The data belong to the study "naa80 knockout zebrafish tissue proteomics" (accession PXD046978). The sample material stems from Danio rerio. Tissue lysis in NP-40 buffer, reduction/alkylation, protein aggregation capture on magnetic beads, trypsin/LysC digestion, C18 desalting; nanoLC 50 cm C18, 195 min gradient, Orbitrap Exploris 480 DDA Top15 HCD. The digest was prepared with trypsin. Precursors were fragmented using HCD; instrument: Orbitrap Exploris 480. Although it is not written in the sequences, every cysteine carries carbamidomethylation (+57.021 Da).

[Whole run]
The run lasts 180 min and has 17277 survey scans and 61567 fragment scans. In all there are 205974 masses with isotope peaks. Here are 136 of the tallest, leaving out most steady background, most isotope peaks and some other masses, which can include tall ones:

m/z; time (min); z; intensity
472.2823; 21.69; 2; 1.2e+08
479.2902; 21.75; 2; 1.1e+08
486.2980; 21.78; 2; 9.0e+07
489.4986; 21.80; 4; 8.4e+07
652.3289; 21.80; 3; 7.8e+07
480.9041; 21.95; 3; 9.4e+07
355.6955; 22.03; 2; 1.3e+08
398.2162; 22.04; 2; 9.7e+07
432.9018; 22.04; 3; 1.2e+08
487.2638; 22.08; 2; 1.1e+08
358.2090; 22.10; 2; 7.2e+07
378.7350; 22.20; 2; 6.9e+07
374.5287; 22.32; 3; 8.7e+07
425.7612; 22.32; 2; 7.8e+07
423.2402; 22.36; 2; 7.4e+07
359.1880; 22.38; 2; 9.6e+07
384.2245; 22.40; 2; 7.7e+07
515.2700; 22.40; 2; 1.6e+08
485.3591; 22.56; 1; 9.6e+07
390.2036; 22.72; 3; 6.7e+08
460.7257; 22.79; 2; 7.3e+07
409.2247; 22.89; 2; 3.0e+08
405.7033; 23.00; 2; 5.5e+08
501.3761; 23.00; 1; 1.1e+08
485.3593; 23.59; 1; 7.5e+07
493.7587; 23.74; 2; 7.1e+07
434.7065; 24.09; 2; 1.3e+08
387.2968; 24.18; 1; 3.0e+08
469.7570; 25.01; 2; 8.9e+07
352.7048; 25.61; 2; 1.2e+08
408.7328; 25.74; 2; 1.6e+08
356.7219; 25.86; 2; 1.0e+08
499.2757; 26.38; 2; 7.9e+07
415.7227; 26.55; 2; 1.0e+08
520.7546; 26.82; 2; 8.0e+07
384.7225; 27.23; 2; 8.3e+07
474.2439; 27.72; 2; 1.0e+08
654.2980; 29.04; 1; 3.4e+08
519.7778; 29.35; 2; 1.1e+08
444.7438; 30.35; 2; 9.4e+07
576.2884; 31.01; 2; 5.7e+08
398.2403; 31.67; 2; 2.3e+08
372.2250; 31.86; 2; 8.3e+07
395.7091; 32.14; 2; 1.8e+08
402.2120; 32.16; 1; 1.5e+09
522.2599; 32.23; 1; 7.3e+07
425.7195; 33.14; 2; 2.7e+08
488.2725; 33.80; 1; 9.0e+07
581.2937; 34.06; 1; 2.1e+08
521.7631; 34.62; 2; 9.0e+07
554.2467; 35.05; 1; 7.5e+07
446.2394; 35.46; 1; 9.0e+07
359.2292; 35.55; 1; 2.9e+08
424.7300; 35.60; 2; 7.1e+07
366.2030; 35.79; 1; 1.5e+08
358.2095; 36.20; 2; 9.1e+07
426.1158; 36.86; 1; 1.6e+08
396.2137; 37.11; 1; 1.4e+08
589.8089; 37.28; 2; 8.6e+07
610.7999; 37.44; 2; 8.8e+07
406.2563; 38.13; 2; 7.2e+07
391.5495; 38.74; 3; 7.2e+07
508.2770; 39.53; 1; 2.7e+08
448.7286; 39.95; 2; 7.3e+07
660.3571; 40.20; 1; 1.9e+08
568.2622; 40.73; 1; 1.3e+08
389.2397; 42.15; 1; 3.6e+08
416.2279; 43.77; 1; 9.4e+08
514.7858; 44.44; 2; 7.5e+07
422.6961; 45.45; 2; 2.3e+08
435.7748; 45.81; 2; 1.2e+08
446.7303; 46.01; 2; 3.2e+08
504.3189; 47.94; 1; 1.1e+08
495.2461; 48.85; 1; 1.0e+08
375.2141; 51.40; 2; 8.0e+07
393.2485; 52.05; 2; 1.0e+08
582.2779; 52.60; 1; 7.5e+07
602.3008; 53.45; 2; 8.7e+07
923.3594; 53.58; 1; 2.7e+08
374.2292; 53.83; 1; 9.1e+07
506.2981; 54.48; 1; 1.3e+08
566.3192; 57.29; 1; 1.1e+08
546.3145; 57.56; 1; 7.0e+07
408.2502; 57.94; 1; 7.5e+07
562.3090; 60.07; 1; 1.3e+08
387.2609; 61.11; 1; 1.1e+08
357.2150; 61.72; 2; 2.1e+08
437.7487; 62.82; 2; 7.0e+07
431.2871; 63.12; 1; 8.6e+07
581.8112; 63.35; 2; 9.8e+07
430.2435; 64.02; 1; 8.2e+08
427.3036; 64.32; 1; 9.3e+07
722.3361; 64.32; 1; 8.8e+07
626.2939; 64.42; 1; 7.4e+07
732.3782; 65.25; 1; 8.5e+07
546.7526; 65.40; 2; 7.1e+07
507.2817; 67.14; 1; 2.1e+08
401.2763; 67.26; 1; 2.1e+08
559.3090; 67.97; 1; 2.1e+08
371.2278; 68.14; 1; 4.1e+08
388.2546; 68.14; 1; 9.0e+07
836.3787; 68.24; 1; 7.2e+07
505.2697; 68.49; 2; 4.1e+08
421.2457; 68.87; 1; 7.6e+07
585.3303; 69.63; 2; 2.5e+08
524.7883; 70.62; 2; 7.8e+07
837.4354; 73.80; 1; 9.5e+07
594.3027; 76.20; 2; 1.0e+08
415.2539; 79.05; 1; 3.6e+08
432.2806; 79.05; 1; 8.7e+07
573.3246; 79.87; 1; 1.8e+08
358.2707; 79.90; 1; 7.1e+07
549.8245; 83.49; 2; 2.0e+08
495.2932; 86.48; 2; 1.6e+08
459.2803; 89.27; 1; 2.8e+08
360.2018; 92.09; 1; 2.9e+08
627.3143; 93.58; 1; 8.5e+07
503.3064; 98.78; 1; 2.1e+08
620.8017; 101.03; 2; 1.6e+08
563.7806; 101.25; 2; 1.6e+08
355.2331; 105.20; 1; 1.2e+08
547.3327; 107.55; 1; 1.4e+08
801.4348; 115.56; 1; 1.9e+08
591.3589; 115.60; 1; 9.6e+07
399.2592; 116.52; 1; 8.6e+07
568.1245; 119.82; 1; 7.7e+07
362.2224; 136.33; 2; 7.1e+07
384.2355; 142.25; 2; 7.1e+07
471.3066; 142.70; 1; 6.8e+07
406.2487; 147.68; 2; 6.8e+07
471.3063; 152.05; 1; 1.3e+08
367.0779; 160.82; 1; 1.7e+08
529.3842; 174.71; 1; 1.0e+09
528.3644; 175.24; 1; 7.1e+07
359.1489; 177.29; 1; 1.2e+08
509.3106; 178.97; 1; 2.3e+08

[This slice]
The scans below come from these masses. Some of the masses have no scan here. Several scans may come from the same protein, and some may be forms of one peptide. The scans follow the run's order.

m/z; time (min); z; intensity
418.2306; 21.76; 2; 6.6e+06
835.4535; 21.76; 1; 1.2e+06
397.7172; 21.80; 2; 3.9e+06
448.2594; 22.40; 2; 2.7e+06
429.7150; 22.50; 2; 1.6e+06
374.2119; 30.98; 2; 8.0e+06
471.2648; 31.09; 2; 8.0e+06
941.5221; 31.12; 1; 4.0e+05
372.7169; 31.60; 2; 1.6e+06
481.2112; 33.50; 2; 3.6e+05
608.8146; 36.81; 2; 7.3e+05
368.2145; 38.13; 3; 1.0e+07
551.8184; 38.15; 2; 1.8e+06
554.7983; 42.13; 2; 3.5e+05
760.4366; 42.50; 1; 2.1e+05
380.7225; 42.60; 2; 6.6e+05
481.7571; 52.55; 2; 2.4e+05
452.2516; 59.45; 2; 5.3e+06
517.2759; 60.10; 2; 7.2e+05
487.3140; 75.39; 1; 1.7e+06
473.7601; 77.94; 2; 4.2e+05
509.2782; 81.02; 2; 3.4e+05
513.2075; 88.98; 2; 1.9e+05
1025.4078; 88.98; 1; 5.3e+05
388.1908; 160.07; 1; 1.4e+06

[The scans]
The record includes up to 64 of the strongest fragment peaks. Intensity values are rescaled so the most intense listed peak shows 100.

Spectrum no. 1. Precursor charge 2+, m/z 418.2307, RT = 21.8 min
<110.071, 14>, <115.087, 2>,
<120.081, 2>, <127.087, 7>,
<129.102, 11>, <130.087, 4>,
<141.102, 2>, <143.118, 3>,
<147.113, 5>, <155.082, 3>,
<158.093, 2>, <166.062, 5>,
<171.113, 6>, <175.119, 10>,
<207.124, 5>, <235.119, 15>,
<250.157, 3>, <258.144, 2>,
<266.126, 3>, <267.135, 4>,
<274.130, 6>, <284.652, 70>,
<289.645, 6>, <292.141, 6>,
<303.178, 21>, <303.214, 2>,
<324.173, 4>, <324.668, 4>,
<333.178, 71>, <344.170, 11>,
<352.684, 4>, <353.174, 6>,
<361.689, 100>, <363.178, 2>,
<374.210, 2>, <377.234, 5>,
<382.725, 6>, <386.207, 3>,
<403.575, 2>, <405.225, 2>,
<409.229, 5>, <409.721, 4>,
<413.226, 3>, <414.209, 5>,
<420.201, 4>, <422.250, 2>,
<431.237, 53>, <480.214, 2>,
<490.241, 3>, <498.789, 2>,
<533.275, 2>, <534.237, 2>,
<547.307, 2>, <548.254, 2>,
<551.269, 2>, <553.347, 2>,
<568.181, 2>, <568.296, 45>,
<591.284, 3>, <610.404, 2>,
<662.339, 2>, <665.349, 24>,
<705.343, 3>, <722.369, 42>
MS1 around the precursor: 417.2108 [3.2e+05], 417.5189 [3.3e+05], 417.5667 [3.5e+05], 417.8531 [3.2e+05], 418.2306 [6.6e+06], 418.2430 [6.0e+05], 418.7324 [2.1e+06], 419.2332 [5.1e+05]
Top hit: IGPHQGAR
ID confidence: very strong, 99%
Annotated peaks:
imm. H	110.07
int. GP-CO	127.09
a2	143.12
int. GP	155.08
y1-NH3	158.09
b2	171.11
y1	175.12
int. PH-CO	207.12
int. PH	235.12
b3-H2O	250.16
int. HQ	266.13
y5++	284.65
int. GPH	292.14
y3	303.18
y6-NH3++	324.67
y6++	333.18
y7-NH3++	353.17
y7++	361.69
int. PHQ	363.18
b4	405.23
parent-H2O++	409.23
parent-NH3++	409.72
y4-H2O	413.23
y4-NH3	414.21
int. GPHQ	420.20
y4	431.24
y5-NH3	551.27
y5	568.30
y6	665.35
y7-NH3	705.34
y7	722.37

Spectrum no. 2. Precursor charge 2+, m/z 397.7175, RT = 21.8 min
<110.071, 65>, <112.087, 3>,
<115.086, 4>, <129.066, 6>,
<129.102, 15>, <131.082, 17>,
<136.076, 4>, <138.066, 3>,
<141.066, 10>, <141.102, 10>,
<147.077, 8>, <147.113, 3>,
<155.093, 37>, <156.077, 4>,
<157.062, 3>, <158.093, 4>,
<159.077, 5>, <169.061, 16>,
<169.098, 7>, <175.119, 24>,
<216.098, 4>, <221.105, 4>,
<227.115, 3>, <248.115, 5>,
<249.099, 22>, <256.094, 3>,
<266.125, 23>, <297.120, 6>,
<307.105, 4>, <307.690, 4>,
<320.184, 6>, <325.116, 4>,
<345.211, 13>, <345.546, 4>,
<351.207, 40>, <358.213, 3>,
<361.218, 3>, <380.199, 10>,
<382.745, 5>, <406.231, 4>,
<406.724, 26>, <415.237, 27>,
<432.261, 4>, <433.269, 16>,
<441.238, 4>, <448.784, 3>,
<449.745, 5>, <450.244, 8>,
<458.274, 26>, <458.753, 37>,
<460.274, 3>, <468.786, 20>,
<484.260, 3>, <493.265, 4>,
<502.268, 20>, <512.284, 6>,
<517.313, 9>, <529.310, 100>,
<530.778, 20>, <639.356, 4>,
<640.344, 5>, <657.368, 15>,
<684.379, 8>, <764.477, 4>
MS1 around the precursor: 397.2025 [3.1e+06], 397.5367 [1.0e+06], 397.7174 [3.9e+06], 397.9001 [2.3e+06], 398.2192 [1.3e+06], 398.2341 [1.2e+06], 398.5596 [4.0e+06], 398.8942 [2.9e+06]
Top hit: HQPGSIR
ID confidence: very strong, 98%
Annotated peaks:
imm. H	110.07
imm. R-NH3	112.09
y1-NH3	158.09
y1	175.12
b2-H2O	248.12
b2-NH3	249.10
b2	266.13
y6-H2O++	320.18
y3-NH3	358.21
y4	432.26
y5-NH3	512.28
y5	529.31
y6-H2O	639.36
y6-NH3	640.34
y6	657.37

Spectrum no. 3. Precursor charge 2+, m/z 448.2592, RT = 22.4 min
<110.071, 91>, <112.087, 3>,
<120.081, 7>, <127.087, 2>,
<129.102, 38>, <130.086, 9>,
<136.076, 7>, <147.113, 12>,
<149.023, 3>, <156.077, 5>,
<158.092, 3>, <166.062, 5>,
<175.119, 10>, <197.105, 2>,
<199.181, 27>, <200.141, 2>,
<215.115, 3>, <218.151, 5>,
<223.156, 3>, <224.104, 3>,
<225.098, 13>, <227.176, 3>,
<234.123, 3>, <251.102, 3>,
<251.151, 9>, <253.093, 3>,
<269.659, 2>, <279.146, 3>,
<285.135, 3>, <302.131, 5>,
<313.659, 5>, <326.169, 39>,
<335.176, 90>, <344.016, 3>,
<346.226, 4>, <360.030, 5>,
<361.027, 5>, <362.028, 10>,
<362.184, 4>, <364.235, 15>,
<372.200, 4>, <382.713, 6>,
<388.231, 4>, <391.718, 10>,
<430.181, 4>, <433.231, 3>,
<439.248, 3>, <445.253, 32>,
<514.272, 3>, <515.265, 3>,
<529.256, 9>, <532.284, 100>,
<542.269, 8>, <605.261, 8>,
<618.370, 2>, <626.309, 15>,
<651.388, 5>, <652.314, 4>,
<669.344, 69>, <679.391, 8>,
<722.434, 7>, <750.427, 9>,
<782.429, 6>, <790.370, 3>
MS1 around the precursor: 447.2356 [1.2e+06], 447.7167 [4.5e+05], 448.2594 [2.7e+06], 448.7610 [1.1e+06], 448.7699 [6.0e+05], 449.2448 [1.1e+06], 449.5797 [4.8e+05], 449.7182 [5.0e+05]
Top hit: IIHSGGVGR
ID confidence: very strong, 99%
Annotated peaks:
imm. H	110.07
imm. R-NH3	112.09
y1-NH3	158.09
y1	175.12
int. HS-CO	197.11
a2	199.18
y2-NH3	215.12
int. IH-CO	223.16
int. HS	225.10
b2	227.18
int. IH	251.15
y7-H2O++	326.17
y7++	335.18
b3-H2O	346.23
b3	364.24
y8-H2O++	382.71
y4	388.23
y8++	391.72
y5	445.25
y6-H2O	514.27
y6	532.28
y7-NH3	652.31
y7	669.34
y8	782.43

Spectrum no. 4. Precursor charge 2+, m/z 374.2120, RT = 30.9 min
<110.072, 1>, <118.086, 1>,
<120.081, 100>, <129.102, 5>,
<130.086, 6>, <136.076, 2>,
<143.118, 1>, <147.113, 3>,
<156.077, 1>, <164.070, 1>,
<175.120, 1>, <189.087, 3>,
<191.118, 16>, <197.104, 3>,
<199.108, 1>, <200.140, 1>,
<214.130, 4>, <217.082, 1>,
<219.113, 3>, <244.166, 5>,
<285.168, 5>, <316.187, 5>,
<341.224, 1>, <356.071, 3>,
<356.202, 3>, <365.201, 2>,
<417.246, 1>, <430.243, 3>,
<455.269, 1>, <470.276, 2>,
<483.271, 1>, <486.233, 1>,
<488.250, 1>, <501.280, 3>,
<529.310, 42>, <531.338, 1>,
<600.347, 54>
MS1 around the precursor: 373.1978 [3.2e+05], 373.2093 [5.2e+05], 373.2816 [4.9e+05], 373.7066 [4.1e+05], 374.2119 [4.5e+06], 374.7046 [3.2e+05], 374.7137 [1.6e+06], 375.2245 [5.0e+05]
Top hit: FAGRPTV
ID confidence: moderate, 75%
Annotated peaks:
y1	118.09
imm. F	120.08
a2	191.12
int. PT	199.11
int. GR	214.13
b2	219.11
int. AGR	285.17
y3	316.19
y5	529.31
y6	600.35

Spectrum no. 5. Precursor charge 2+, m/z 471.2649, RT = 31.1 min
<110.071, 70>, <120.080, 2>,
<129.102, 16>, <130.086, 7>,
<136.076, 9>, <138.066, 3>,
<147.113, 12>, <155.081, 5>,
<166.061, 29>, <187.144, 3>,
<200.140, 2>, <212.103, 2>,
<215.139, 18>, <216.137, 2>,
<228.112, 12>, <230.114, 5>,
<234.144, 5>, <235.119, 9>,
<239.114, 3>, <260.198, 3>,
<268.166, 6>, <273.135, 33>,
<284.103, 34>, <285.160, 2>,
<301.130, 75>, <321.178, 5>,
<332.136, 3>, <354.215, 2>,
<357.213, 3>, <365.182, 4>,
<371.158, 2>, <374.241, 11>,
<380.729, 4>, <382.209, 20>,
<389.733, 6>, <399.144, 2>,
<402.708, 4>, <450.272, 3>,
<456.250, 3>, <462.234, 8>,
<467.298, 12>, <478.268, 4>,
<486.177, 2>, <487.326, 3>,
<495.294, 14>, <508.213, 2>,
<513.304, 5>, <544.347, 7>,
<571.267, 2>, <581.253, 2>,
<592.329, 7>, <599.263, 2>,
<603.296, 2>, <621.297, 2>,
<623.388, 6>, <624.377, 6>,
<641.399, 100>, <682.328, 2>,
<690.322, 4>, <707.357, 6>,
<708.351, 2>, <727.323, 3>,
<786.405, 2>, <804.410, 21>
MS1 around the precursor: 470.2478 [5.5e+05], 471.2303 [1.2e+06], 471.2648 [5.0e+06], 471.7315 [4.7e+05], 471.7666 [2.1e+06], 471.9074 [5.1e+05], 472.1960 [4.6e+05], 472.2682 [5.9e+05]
Top hit: YHPGINLK
ID confidence: very strong, 99%
Annotated peaks:
imm. H	110.07
y1-H2O	129.10
y1-NH3	130.09
imm. Y	136.08
y1	147.11
int. PG	155.08
int. HP	235.12
y2	260.20
int. PGI	268.17
a2	273.14
b2	301.13
y3-NH3	357.21
y3	374.24
int. PGIN	382.21
y7++	389.73
y4	487.33
int. PGINL	495.29
y5	544.35
y6-NH3	624.38
y6	641.40
b6	682.33

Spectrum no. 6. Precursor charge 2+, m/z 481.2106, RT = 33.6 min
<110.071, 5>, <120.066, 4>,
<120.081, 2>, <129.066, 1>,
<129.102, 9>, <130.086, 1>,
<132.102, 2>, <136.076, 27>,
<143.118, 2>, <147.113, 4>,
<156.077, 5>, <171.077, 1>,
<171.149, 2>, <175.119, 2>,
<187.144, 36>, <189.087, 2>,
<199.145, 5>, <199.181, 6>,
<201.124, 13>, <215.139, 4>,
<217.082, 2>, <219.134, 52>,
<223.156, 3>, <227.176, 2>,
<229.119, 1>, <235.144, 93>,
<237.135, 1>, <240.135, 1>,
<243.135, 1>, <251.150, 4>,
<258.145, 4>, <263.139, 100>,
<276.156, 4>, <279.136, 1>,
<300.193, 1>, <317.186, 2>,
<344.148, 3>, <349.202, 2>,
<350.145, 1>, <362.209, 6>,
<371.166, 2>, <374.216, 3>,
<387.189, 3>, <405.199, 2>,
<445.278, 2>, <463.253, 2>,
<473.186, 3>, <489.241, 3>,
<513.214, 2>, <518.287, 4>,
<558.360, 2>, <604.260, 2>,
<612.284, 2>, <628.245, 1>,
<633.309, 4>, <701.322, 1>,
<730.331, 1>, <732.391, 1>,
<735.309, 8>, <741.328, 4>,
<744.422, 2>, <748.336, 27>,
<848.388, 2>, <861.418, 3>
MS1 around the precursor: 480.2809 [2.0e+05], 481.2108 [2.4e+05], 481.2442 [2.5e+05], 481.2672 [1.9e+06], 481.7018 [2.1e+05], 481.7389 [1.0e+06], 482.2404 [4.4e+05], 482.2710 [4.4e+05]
Top hit: no confident match

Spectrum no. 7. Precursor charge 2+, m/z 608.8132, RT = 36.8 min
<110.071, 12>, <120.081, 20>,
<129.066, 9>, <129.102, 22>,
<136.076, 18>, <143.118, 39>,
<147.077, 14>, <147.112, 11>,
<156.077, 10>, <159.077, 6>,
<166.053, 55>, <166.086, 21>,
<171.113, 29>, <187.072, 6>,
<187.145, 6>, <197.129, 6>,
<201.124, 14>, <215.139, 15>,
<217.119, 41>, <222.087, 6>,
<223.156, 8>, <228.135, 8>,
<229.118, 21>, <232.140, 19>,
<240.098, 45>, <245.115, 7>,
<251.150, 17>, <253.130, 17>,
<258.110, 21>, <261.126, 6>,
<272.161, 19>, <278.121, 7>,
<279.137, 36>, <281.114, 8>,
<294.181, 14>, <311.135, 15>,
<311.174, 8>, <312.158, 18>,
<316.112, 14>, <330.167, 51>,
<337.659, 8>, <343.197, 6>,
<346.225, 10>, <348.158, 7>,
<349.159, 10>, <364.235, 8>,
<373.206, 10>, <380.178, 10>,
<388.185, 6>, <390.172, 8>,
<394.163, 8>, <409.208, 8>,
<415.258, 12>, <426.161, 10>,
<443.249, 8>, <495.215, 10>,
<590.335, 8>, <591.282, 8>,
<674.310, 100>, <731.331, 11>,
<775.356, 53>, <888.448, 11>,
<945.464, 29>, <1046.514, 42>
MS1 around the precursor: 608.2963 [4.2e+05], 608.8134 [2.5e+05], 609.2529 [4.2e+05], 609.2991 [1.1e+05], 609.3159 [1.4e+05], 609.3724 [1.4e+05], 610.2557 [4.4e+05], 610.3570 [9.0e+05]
Top hit: AVTGLTPTEDGR
ID confidence: very strong, 99%
Annotated peaks:
a2	143.12
b2	171.11
y2	232.14
b3	272.16
b4-H2O	311.17
y6++	337.66
int. TGLT	373.21
y7++	388.19
y6	674.31
y7	775.36
y8	888.45
y9	945.46
y10	1046.51

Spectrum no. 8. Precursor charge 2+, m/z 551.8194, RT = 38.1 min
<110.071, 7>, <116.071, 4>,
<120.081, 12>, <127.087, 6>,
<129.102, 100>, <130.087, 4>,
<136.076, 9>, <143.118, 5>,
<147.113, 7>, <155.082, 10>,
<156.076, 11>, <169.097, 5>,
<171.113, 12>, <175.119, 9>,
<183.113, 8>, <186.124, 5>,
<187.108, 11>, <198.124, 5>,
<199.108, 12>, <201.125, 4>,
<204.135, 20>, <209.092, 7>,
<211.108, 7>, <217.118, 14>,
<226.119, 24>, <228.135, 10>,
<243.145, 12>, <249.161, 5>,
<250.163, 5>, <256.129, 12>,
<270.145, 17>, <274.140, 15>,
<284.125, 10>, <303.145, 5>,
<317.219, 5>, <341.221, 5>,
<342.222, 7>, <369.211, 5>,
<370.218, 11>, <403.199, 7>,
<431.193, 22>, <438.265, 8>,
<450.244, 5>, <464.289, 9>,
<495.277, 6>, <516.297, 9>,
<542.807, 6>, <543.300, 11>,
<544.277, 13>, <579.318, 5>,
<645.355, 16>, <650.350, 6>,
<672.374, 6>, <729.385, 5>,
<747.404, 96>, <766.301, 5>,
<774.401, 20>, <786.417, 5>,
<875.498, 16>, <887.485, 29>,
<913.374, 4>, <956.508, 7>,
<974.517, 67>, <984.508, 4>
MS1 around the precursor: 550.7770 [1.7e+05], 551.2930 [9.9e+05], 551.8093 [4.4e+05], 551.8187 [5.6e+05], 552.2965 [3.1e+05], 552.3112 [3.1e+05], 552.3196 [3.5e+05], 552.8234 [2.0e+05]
Top hit: LNKPADFIGK
ID confidence: very strong, 99%
Annotated peaks:
imm. F	120.08
y1-H2O	129.10
y1-NH3	130.09
y1	147.11
y2-H2O	186.12
y2-NH3	187.11
y2	204.14
b2-NH3	211.11
b2	228.14
int. PAD	284.13
y3	317.22
int. PADF	431.19
y4	464.29
y9++	495.28
parent-H2O++	542.81
parent-NH3++	543.30
int. PADFI	544.28
y5	579.32
y6	650.35
y7	747.40
b7	786.42
y8	875.50

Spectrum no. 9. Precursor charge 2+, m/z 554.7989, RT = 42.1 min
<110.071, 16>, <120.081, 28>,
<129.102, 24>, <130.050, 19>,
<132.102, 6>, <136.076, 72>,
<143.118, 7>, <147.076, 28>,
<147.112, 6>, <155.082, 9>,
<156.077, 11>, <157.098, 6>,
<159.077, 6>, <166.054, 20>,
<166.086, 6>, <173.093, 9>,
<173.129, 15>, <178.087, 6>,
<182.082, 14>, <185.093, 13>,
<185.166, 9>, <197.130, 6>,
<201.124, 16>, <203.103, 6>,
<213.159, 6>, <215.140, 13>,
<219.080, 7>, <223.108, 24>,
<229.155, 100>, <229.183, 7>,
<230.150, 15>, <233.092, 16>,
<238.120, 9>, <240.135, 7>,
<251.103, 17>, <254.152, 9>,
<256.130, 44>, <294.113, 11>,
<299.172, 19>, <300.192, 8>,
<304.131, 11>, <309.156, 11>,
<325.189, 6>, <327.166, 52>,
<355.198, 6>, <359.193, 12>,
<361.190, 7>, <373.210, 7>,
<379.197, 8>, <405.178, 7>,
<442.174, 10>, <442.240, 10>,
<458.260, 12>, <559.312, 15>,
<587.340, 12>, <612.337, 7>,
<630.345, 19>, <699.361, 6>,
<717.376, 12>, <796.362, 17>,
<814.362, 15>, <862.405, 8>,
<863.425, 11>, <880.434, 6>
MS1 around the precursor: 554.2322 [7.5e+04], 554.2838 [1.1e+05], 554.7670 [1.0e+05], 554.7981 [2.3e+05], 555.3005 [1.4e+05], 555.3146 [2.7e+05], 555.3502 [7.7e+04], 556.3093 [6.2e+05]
Top hit: YSATVTKEPL
ID confidence: moderate, 65%
Annotated peaks:
y1	132.10
imm. Y	136.08
a2	223.11
y2	229.16
b2-H2O	233.09
b2	251.10
b3-H2O	304.13
int. KEP	355.20
int. TKE	359.19
int. ATVT	373.21
b4-H2O	405.18
int. VTKE	458.26
y5	587.34
b8	880.43

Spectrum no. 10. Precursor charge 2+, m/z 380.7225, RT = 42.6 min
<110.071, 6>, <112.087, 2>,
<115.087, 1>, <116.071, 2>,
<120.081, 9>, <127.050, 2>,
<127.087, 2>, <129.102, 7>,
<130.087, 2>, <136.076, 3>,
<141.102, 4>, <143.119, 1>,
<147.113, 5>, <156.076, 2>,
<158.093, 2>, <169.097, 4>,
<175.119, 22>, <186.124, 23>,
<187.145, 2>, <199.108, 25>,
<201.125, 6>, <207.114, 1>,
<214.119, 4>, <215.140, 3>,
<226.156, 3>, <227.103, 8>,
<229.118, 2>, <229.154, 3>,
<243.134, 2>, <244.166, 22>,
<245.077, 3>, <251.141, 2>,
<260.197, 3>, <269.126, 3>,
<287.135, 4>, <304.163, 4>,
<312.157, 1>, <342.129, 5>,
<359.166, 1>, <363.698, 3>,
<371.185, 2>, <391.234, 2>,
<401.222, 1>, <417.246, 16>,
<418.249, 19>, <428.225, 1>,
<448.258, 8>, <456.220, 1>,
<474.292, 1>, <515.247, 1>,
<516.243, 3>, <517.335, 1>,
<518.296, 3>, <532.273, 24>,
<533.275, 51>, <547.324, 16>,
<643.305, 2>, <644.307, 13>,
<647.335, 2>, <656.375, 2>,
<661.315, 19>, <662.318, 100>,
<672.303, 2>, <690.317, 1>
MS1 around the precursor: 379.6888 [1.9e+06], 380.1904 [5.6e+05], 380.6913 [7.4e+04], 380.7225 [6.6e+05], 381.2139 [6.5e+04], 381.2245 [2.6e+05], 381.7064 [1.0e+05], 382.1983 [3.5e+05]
Top hit: NVVGFPK
ID confidence: strong, 85%
Annotated peaks:
imm. F	120.08
y1-H2O	129.10
y1-NH3	130.09
y1	147.11
a2	186.12
b2	214.12
y2-H2O	226.16
y2	244.17
y3	391.23
y4	448.26
y5	547.32

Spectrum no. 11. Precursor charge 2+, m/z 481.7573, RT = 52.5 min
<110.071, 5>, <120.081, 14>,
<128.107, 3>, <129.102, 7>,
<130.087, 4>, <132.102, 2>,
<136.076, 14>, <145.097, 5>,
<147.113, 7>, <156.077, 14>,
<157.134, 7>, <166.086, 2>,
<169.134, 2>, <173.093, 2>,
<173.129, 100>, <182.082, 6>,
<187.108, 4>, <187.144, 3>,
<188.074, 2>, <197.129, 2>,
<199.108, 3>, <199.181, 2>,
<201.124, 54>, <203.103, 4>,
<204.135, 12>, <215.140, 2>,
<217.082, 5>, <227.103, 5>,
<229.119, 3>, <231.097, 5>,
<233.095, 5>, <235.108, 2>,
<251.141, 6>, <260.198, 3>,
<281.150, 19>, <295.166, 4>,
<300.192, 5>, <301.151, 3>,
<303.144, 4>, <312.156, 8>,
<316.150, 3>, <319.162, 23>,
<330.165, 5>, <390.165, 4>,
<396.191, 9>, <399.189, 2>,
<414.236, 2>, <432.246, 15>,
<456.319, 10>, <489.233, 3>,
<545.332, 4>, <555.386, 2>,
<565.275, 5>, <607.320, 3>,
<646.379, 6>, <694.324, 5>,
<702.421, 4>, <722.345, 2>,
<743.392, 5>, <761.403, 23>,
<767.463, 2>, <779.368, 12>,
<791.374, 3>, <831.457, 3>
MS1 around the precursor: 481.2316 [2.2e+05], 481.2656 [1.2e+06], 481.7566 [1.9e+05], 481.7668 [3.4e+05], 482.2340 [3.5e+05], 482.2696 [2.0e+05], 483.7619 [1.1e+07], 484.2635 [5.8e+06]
Top hit: MEM(ox)VPVLK
ID confidence: strong, 90%
Annotated peaks:
y1-H2O	129.10
y1-NH3	130.09
y1	147.11
a2	233.10
y2	260.20
y4	456.32
y5	555.39
y6	702.42
y7-CH4SO	767.46
y7	831.46

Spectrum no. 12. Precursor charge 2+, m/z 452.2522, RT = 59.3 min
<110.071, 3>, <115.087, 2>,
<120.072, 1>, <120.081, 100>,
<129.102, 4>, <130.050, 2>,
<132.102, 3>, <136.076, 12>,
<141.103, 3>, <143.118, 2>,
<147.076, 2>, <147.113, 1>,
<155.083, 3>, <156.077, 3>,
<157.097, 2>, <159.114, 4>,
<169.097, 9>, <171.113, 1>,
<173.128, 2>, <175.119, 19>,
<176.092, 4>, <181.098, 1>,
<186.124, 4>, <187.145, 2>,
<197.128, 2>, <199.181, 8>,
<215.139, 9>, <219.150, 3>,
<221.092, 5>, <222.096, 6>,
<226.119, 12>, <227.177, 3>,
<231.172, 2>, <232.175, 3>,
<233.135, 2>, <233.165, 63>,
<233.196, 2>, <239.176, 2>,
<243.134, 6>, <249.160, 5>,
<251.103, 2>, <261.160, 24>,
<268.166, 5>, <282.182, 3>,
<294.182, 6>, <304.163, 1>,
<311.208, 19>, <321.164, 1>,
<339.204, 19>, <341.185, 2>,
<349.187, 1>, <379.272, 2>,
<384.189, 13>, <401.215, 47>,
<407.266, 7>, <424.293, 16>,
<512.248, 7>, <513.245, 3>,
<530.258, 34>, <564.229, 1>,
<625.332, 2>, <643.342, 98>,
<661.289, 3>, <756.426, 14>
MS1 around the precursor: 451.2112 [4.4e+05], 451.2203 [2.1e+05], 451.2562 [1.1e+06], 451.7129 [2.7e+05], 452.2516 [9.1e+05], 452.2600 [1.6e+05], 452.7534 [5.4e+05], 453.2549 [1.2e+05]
Top hit: FLIEPER
ID confidence: very strong, 99%
Annotated peaks:
imm. F	120.08
y1	175.12
int. LI-CO	199.18
int. IE-CO	215.14
int. LI	227.18
a2	233.17
int. IE	243.13
b2	261.16
y2	304.16
y3-NH3	384.19
y3	401.22
y4-H2O	512.25
y4	530.26
y5-H2O	625.33
y5	643.34
y6	756.43

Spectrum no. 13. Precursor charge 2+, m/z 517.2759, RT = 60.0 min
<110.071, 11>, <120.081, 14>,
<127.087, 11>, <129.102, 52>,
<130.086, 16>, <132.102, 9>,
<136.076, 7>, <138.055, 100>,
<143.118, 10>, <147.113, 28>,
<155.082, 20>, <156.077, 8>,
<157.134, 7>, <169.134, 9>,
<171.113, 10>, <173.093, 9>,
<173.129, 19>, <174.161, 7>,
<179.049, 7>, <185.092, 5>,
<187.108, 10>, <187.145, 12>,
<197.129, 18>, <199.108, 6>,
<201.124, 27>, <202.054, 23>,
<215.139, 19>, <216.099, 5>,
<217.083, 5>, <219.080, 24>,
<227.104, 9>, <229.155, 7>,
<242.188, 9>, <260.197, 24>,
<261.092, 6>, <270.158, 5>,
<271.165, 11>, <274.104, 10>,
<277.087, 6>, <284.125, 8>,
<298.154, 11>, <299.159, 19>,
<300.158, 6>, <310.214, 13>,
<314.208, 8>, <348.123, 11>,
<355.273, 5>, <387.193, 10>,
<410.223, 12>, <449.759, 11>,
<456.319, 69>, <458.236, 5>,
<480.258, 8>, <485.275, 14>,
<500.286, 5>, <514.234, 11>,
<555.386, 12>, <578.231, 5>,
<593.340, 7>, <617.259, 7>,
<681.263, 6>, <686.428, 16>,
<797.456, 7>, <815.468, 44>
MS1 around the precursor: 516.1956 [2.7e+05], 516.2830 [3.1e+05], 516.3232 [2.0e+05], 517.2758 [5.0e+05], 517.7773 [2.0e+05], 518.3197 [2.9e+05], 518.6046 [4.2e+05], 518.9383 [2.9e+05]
Against scan 11, the neutral mass is about 71.04 Da heavier. Recurring here: that scan's y1, y2, y4 and y5.
Top hit: AM(ox)EMVPVLK
ID confidence: very strong, 99%
Annotated peaks:
y1-H2O	129.10
y1-NH3	130.09
y1	147.11
b2-CH4SO	155.08
b2	219.08
y2-H2O	242.19
y2	260.20
b3-CH4SO	284.13
int. PVL	310.21
b3	348.12
y4	456.32
parent-CH4SO++	485.28
b5-CH4SO	514.23
y5	555.39
b5	578.23
y6	686.43
y7-H2O	797.46
y7	815.47

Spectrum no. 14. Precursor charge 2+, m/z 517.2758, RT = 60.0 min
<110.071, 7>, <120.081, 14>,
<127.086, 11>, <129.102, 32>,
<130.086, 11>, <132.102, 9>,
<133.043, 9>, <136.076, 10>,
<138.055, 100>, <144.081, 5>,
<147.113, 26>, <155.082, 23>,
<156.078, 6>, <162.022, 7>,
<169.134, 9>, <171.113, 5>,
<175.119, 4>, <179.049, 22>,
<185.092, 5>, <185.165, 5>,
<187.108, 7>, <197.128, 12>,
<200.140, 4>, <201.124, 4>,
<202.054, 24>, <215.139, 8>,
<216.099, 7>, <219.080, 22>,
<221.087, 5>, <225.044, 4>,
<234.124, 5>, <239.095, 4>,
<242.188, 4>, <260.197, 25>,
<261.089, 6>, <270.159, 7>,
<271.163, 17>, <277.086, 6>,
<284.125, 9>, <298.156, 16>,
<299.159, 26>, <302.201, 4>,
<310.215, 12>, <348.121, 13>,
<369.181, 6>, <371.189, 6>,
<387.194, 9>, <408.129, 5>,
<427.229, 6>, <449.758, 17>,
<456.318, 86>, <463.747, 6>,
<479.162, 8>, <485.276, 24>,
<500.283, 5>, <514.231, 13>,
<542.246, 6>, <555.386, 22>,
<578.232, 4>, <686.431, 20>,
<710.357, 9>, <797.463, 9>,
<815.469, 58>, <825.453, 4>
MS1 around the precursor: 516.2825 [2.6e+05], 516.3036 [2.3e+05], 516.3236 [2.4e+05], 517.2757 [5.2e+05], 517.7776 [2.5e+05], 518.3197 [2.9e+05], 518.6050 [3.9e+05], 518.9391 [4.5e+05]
Same precursor as scan 13 and at about the same time. Recurring here: scan 13's b3, b5, y1, y2, y4, y5, y6 and y7.
Top hit: AM(ox)EMVPVLK
ID confidence: very strong, 99%
Annotated peaks:
y1-H2O	129.10
y1-NH3	130.09
y1	147.11
b2-CH4SO	155.08
b2	219.08
y2-H2O	242.19
y2	260.20
b3-CH4SO	284.13
int. PVL	310.22
b3	348.12
int. M(ox)EM	408.13
y4	456.32
b4	479.16
parent-CH4SO++	485.28
b5-CH4SO	514.23
y5	555.39
b5	578.23
y6	686.43
b7-CH4SO	710.36
y7-H2O	797.46
y7	815.47

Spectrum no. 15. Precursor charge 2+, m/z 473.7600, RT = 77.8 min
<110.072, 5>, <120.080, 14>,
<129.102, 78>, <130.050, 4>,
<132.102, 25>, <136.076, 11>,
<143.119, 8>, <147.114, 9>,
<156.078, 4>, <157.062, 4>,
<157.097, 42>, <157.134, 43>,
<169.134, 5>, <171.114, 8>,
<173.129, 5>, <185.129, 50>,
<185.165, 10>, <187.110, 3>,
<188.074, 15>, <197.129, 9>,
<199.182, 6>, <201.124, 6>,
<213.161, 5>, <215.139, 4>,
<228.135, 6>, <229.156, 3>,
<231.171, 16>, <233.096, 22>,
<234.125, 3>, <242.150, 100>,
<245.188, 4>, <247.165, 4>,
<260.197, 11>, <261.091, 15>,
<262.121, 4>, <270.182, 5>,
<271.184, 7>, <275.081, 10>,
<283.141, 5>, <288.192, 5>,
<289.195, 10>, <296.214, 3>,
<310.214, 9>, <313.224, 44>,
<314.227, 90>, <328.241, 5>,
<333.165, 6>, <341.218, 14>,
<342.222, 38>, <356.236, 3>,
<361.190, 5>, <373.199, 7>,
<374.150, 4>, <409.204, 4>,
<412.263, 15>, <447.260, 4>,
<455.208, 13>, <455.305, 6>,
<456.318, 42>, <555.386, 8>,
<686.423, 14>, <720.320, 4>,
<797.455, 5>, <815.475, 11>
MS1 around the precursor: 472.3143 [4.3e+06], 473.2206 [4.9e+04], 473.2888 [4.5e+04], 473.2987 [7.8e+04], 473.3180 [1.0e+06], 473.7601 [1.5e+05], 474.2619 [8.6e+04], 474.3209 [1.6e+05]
Relative to scan 11, this peptide measures about 15.99 Da lighter. Recurring here: scan 11's y1, y2, y4 and y5. Moved by the same mass: scan 11's y6 to 686.42, y7 to 815.48.
Top hit: MEMVPVLK
ID confidence: strong, 90%
Annotated peaks:
y1-H2O	129.10
y1	147.11
a2	233.10
y2	260.20
b2	261.09
y4	456.32
y5	555.39
y6	686.42
y7-H2O	797.46
y7	815.48

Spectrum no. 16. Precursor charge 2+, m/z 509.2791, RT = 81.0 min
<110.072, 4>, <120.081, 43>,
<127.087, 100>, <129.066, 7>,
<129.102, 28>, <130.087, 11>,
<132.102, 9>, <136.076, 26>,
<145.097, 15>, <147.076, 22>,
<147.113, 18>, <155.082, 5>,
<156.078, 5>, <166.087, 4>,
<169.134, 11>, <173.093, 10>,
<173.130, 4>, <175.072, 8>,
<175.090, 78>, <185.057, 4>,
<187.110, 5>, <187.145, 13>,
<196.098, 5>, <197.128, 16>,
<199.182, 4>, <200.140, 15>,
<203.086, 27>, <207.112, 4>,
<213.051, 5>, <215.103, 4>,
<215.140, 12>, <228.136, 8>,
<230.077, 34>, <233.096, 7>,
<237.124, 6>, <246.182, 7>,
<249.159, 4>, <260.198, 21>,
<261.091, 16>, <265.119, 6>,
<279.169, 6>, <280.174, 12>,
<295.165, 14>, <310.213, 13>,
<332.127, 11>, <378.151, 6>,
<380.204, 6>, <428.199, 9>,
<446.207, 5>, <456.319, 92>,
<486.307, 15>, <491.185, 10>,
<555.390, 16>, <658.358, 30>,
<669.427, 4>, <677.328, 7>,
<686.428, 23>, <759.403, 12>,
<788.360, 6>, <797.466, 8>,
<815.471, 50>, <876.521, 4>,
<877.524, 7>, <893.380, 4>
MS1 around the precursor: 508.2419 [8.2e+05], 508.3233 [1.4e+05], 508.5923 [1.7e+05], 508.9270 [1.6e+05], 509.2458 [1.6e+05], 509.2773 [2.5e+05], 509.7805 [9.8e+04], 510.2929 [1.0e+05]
Compared with scan 14, the neutral mass is about 15.99 Da lighter. The peaks in common include scan 14's y1, y2, y4, y5, y6 and y7. Shifted by that mass: that scan's b2 to 203.09, b3 to 332.13.
Top hit: AMEMVPVLK
ID confidence: very strong, 99%
Annotated peaks:
y1-H2O	129.10
y1-NH3	130.09
y1	147.11
a2	175.09
b2	203.09
y2	260.20
int. PVL	310.21
b3	332.13
y4	456.32
y5	555.39
y6	686.43
y7-H2O	797.47
y7	815.47

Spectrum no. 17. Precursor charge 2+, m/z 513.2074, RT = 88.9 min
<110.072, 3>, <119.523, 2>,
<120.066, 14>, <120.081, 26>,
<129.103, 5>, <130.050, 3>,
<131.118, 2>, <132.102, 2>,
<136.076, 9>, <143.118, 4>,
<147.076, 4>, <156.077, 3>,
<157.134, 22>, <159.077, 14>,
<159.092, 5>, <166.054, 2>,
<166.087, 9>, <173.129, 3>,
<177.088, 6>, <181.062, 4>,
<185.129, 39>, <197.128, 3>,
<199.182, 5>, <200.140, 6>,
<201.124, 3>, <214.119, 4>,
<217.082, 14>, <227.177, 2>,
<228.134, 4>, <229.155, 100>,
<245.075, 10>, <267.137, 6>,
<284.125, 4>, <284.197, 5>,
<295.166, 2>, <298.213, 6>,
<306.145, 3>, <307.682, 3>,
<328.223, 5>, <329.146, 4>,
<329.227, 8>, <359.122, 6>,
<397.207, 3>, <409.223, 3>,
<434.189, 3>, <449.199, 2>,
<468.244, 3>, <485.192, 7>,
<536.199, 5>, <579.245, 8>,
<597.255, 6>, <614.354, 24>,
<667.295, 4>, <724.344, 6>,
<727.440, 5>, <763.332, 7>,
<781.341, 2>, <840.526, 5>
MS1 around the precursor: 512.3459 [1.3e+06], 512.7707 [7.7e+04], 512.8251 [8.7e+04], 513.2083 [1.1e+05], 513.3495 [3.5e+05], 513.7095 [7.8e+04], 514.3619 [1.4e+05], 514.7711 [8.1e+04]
Top hit: DENIDDFGT
ID confidence: strong, 95%
Annotated peaks:
y1	120.07
imm. F	120.08
y2-H2O	159.08
y2	177.09
a2	217.08
b2	245.08
y3-H2O	306.15
b3	359.12
y5-H2O	536.20
y6	667.30
y7-H2O	763.33
y7	781.34

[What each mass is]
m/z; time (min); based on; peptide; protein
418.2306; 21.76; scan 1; IGPHQGAR; dmgdh
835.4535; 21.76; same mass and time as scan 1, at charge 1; IGPHQGAR; dmgdh
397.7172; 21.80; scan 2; HQPGSIR; dmgdh
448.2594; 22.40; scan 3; IIHSGGVGR; dmgdh
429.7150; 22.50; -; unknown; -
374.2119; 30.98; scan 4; FAGRPTV (uncertain); dmgdh, if the peptide is right
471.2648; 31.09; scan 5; YHPGINLK; dmgdh
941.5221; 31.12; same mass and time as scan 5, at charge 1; YHPGINLK; dmgdh
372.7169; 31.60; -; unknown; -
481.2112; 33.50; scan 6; unknown; -
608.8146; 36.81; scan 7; AVTGLTPTEDGR; dmgdh
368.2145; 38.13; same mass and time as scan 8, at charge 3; LNKPADFIGK; dmgdh
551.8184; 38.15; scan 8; LNKPADFIGK; dmgdh
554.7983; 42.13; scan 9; YSATVTKEPL (uncertain); dmgdh, if the peptide is right
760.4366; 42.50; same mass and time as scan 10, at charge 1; NVVGFPK; dmgdh
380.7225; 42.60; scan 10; NVVGFPK; dmgdh
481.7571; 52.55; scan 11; MEM(ox)VPVLK; dmgdh
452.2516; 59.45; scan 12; FLIEPER; dmgdh
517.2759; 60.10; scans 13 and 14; AM(ox)EMVPVLK; dmgdh
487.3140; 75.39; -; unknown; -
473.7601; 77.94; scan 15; MEMVPVLK; dmgdh
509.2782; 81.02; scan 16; AMEMVPVLK; dmgdh
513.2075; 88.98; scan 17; DENIDDFGT; dmgdh
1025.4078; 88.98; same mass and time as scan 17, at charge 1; DENIDDFGT; dmgdh
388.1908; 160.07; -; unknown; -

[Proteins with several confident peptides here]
- Scans 1, 2, 3, 5, 7, 8, 10, 11, 12, 13, 14, 15, 16 and 17: 11 peptides of Dimethylglycine dehydrogenase, mitochondrial (dmgdh, A0AC58IBU5). These scans cover residues 97-104, 128-134, 160-166, 216-227, 350-358, 380-387, 399-407, 451-457, 702-710 and 746-755 of its 862 residues. Scans 4 and 9 may belong here too.